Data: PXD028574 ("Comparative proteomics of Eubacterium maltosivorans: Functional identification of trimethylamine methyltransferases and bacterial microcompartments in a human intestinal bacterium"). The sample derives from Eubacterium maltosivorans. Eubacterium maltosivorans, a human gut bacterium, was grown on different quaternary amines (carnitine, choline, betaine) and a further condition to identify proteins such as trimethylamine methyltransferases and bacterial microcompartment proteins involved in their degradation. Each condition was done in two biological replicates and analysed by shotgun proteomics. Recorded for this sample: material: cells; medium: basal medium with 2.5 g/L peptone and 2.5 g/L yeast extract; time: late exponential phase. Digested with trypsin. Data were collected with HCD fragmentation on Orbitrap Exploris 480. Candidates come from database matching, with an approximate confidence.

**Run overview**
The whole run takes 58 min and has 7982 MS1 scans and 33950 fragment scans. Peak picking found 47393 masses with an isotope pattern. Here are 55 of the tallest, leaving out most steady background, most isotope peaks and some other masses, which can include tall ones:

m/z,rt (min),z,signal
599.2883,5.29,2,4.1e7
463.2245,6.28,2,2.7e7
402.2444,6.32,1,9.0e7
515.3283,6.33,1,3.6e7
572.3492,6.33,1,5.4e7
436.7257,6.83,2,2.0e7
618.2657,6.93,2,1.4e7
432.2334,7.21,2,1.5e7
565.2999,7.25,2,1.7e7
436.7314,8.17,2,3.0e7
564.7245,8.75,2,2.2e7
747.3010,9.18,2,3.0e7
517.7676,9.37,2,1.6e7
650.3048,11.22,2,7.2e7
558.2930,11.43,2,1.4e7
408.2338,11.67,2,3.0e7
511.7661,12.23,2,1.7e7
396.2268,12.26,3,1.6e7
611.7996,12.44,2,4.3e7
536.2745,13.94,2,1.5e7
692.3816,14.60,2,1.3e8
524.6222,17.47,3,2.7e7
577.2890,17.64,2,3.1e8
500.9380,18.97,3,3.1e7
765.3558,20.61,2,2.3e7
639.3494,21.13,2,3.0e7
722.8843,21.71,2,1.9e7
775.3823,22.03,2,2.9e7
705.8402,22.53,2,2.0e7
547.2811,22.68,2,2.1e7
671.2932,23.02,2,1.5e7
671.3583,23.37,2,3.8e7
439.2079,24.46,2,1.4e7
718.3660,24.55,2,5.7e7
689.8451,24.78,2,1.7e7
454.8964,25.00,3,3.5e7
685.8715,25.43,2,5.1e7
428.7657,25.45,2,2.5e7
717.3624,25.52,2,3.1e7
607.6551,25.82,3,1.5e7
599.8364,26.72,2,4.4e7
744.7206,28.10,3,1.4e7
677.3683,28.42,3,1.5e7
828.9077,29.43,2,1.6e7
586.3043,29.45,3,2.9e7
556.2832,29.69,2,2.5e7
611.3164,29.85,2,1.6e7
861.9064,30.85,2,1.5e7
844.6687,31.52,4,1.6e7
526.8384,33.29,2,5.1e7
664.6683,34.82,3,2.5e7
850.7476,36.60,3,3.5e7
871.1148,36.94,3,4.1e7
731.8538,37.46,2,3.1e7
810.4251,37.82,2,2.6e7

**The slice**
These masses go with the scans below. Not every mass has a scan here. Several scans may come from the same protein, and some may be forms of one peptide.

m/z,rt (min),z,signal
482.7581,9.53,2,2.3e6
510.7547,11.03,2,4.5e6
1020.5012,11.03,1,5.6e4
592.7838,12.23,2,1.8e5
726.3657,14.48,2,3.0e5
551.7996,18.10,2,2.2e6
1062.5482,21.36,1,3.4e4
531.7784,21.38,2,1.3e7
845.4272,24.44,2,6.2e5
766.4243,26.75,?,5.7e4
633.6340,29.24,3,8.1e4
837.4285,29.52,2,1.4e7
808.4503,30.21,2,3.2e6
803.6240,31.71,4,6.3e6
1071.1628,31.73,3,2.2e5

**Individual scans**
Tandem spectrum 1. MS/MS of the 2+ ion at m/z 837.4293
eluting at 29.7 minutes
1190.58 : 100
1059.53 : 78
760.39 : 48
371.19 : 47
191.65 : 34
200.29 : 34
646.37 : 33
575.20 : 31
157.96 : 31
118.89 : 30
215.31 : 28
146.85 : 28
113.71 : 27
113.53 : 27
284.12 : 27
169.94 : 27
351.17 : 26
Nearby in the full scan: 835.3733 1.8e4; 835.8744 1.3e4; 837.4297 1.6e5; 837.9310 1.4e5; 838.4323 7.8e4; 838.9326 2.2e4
Sequence: LAGEIMDALNNSGAAVK (confidence 90%)
Source protein: Small ribosomal subunit protein uS7 (rpsG, A0A4P9C8U5)
Matched peaks:
  760.39 y8
  1059.53 y11
  1190.58 y12
  371.19 b4

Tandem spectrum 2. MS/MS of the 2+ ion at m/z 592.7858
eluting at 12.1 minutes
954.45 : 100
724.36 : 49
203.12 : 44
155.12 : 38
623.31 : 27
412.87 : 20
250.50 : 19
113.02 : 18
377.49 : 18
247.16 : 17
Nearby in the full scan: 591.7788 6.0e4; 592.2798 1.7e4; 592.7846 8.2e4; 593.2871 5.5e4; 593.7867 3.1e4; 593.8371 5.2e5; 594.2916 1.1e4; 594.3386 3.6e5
Sequence: VMTETGEYVR (confidence 90%)
Source protein: Polyphosphate kinase (ppk, A0A4P9CCK7)
Matched peaks:
  623.31 y5
  724.36 y6
  954.45 y8
  203.12 a2

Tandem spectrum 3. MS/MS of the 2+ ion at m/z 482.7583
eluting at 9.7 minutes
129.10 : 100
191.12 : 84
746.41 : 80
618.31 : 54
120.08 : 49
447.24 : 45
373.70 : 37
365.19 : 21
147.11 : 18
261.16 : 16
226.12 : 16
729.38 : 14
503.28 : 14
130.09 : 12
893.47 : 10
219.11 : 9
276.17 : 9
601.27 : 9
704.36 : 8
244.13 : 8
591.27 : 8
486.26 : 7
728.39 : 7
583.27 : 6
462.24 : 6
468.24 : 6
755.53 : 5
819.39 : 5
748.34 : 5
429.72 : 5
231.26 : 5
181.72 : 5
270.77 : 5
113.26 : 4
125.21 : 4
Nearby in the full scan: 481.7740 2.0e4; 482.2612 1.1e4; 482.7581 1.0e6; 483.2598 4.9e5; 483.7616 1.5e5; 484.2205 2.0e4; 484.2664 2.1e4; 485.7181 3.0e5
Sequence: AFKDELNK (confidence 99%)
Source protein: HU family DNA-binding protein (CPZ25_009200, A0A4P9C9X5)
Matched peaks:
  147.11 y1
  261.16 y2
  503.28 y4
  618.31 y5
  746.41 y6
  373.70 y6++
  893.47 y7
  447.24 y7++
  219.11 b2
  462.24 b4
  704.36 b6
  129.10 y1-H2O
  130.09 y1-NH3
  244.13 y2-NH3
  486.26 y4-NH3
  728.39 y6-H2O
  729.38 y6-NH3
  365.19 y6-NH3++
  191.12 a2
  276.17 int FK
  120.08 imm(F)

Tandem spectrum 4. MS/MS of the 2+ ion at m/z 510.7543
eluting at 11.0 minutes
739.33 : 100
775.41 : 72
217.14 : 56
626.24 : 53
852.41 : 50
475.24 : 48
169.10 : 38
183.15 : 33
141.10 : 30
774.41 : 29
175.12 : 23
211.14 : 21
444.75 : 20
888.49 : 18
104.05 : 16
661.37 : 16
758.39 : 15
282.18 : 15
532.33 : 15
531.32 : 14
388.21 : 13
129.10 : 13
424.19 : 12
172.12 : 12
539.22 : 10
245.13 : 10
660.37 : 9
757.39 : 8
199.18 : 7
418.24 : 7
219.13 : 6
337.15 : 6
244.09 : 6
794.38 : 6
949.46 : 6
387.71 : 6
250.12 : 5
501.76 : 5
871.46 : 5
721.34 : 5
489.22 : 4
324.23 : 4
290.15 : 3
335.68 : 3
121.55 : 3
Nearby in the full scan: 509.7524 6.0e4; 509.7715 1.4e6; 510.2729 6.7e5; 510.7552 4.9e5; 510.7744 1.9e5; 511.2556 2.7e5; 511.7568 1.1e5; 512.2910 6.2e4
Sequence: APILSDSSCK (confidence 99%)
Source protein: Serine protease 1 (PRSS1, P00760, Bos taurus), a common contaminant
Matched peaks:
  250.12 y2
  337.15 y3
  424.19 y4
  539.22 y5
  626.24 y6
  739.33 y7
  852.41 y8
  949.46 y9
  475.24 y9++
  169.10 b2
  282.18 b3
  129.10 y1-H2O
  141.10 a2
  183.15 int PI-CO
  211.14 int PI
Likely also present: MLNEIKDR/2 at m/z 509.77, with y1 175.12, b2 245.13, y2 290.15, y3 418.24, y4 531.32, y5 660.37, y6 774.41

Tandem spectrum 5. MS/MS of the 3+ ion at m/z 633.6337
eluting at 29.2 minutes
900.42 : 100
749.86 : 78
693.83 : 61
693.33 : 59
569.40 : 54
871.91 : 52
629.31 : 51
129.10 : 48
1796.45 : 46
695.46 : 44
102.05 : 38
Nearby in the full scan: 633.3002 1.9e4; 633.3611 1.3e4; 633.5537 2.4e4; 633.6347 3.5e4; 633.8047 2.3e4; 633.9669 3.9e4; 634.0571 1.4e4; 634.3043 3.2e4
Sequence: VGDEIEAFVYRDSQDR (confidence 90%)
Source protein: RNA-binding protein (CPZ25_006625, A0A4P9C8Q0)
Matched peaks:
  693.33 y11++
  749.86 y12++
  871.91 y14++
  900.42 y15++
  129.10 a2
  102.05 imm(E)
  693.83 y11++ isotope

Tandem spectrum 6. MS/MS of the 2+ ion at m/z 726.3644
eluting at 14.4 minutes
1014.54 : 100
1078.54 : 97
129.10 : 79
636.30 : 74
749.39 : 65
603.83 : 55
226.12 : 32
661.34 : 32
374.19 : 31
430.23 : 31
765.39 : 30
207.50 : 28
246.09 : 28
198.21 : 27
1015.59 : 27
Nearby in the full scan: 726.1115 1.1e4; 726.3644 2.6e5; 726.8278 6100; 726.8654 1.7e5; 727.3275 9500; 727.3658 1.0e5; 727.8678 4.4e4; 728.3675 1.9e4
Sequence: MNKSELIAAM(+15.99)AEK (confidence 90%)
Source protein: HU family DNA-binding protein (CPZ25_009200, A0A4P9C9X5)
Matched peaks:
  636.30 y6
  749.39 y7
  1078.54 y10
  603.83 y11++
  246.09 b2
  374.19 b3
  129.10 y1-H2O
  430.23 y4-CH4SO
  1014.54 y10-CH4SO

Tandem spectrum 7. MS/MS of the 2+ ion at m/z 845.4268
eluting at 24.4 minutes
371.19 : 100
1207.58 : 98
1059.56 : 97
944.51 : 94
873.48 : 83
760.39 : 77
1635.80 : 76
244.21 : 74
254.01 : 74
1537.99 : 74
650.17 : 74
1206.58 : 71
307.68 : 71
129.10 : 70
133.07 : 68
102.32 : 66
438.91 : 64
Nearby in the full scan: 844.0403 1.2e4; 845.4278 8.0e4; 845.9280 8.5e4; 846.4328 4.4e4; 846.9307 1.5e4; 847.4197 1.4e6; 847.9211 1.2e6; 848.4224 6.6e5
Against scan 1, this peptide measures about 15.99 Da heavier. Recurring here: scan 1's b4 and y8. Shifted by that mass: scan 1's y12 to 1206.58.
Sequence: LAGEIM(+15.99)DALNNSGAAVK (confidence 90%)
Source protein: Small ribosomal subunit protein uS7 (rpsG, A0A4P9C8U5)
Matched peaks:
  760.39 y8
  873.48 y9
  944.51 y10
  1059.56 y11
  1206.58 y12
  371.19 b4
  129.10 y1-H2O
  1207.58 y12 isotope

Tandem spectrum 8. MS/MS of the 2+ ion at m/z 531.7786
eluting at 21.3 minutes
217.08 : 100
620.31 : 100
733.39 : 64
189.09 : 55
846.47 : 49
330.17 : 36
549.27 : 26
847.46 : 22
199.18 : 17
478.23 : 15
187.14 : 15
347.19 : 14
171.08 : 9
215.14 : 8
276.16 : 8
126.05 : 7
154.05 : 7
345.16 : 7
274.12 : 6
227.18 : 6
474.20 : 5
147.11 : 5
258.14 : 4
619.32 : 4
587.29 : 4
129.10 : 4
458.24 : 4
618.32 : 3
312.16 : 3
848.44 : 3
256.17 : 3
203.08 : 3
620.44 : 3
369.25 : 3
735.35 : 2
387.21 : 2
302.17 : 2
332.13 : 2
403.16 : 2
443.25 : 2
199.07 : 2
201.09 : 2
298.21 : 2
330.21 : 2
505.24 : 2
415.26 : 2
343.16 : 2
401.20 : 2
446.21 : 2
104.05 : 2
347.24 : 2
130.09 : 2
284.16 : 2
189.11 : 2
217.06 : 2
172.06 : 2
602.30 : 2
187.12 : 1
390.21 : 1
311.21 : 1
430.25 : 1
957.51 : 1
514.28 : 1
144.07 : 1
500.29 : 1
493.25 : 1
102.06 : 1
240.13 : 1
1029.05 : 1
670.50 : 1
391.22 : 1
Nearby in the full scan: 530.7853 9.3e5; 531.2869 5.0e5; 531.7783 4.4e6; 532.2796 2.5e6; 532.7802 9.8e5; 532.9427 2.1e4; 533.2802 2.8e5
Sequence: SELIAAMAEK (confidence 99%)
Source protein: HU family DNA-binding protein (CPZ25_009200, A0A4P9C9X5)
Matched peaks:
  147.11 y1
  276.16 y2
  347.19 y3
  478.23 y4
  549.27 y5
  620.31 y6
  733.39 y7
  846.47 y8
  217.08 b2
  330.17 b3
  443.25 b4
  514.28 b5
  129.10 y1-H2O
  130.09 y1-NH3
  258.14 y2-H2O
  602.30 y6-H2O
  957.51 y9-H2O
  199.07 b2-H2O
  312.16 b3-H2O
  189.09 a2
  302.17 a3
  415.26 a4
  199.18 int LI-CO
  201.09 int AE
  203.08 int AM
  227.18 int LI
  256.17 int IAA
  274.12 int AAM
  298.21 int LIA
  332.13 int MAE
  345.16 int AAMA
  369.25 int LIAA
  387.21 int IAAM
  403.16 int AMAE
  102.06 imm(E)
  104.05 imm(M)

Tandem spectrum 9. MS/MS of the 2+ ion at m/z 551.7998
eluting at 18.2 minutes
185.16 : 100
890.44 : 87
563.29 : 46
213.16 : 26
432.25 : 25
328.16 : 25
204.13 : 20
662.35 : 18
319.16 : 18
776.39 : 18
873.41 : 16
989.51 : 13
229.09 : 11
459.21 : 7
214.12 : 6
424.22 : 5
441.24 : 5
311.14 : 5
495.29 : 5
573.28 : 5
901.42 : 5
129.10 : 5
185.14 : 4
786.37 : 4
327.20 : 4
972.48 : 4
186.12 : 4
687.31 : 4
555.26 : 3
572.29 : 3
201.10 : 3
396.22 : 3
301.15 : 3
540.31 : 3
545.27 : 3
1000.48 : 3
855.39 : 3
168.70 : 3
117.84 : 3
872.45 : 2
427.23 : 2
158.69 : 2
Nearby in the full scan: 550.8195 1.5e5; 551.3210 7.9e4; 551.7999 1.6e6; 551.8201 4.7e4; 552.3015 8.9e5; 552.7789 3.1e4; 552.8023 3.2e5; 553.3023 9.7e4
Sequence: LVNNVMLDGK (confidence 99%)
Source protein: Small ribosomal subunit protein uS7 (rpsG, A0A4P9C8U5)
Matched peaks:
  204.13 y2
  319.16 y3
  432.25 y4
  563.29 y5
  662.35 y6
  776.39 y7
  890.44 y8
  989.51 y9
  213.16 b2
  327.20 b3
  441.24 b4
  540.31 b5
  129.10 y1-H2O
  186.12 y2-H2O
  301.15 y3-H2O
  545.27 y5-H2O
  873.41 y8-NH3
  972.48 y9-NH3
  424.22 b4-NH3
  185.16 a2
  201.10 int NN-CO
  214.12 int VN
  229.09 int NN
  328.16 int VNN
  427.23 int VNNV

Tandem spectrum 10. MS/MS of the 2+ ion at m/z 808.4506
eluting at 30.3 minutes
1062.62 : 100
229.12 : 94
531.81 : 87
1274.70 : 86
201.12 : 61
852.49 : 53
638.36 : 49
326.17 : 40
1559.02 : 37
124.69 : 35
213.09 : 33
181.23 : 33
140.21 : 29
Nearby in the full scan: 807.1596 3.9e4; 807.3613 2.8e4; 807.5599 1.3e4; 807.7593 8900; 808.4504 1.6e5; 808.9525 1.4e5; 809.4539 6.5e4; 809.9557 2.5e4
Sequence: EVLPDPIYGSVVVTK (confidence 90%)
Source protein: Small ribosomal subunit protein uS7 (rpsG, A0A4P9C8U5)
Matched peaks:
  852.49 y8
  1062.62 y10
  531.81 y10++
  1274.70 y12
  229.12 b2
  201.12 a2
  213.09 int PD

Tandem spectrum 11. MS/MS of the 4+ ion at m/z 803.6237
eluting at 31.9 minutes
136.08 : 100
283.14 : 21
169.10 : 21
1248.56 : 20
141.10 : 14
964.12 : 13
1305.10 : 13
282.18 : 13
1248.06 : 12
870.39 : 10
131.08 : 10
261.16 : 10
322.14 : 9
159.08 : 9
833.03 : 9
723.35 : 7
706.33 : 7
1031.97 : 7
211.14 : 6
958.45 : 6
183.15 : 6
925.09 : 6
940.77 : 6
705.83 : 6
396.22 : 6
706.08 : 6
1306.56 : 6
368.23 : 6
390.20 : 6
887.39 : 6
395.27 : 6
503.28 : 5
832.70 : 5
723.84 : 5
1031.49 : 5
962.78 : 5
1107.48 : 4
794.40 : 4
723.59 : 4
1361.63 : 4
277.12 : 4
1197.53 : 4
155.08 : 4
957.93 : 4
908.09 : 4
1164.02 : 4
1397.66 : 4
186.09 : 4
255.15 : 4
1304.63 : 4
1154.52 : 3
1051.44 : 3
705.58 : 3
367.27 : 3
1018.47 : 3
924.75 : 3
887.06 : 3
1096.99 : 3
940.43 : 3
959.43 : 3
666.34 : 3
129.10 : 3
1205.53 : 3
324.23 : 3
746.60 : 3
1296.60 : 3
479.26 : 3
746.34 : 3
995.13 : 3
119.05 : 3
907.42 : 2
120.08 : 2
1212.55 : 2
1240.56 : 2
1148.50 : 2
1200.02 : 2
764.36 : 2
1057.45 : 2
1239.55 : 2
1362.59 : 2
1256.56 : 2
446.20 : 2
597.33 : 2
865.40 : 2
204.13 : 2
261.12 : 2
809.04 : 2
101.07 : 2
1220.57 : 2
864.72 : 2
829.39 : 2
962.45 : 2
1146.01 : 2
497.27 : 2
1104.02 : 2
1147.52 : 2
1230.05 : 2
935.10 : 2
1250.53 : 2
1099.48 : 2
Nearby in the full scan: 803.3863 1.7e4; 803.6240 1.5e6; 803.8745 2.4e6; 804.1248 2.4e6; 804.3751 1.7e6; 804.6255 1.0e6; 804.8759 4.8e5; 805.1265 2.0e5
Sequence: APILSDSSCKSAYPGQITSNM(+15.99)FCAGYLEGGK (confidence 90%)
Source protein: Serine protease 1 (PRSS1, P00760, Bos taurus), a common contaminant
Matched peaks:
  204.13 y2
  261.16 y3
  131.08 y3++
  390.20 y4
  503.28 y5
  666.34 y6
  794.40 y8
  169.10 b2
  282.18 b3
  395.27 b4
  597.33 b6
  129.10 y1-H2O
  706.33 y7-NH3
  887.39 y17-H2O++
  1096.99 y21-NH3++
  1212.55 y23-NH3++
  141.10 a2
  367.27 a4
  283.14 int PGQ
  322.14 int SAY
  324.23 int PIL
  396.22 int PGQI
  446.20 int YPGQ
  497.27 int PGQIT
  101.07 imm(Q)
  120.08 imm(F)
  136.08 imm(Y)

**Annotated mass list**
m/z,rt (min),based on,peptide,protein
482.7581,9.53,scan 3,AFKDELNK,HU family DNA-binding protein (A0A4P9C9X5)
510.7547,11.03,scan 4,APILSDSSCK,"PRSS1 of Bos taurus, a contaminant"
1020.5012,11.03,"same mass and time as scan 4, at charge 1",APILSDSSCK,"PRSS1 of Bos taurus, a contaminant"
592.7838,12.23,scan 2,VMTETGEYVR,ppk
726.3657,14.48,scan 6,MNKSELIAAM(+15.99)AEK,HU family DNA-binding protein (A0A4P9C9X5)
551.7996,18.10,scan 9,LVNNVMLDGK,rpsG
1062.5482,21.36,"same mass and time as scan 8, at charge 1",SELIAAMAEK,HU family DNA-binding protein (A0A4P9C9X5)
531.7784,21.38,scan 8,SELIAAMAEK,HU family DNA-binding protein (A0A4P9C9X5)
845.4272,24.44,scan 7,LAGEIM(+15.99)DALNNSGAAVK,rpsG
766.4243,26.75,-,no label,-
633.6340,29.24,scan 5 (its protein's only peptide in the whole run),VGDEIEAFVYRDSQDR,RNA-binding protein (A0A4P9C8Q0) (rests on one peptide)
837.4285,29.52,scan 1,LAGEIMDALNNSGAAVK,rpsG
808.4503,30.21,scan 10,EVLPDPIYGSVVVTK,rpsG
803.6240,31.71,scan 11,APILSDSSCKSAYPGQITSNM(+15.99)FCAGYLEGGK,"PRSS1 of Bos taurus, a contaminant"
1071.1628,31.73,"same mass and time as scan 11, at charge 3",APILSDSSCKSAYPGQITSNM(+15.99)FCAGYLEGGK,"PRSS1 of Bos taurus, a contaminant"

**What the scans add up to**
- Scans 1, 7, 9 and 10: 3 peptides of Small ribosomal subunit protein uS7 (rpsG, A0A4P9C8U5). These scans cover residues 11-35 and 120-136 of its 156 residues.
- Scans 3, 6 and 8: 3 peptides of HU family DNA-binding protein (CPZ25_009200, A0A4P9C9X5). These scans cover residues 1-13 and 84-91 of its 91 residues.
- Scans 4 and 11: 2 peptides of Serine protease 1 (PRSS1, P00760, Bos taurus), a common contaminant. These scans cover residues 163-193 of its 246 residues.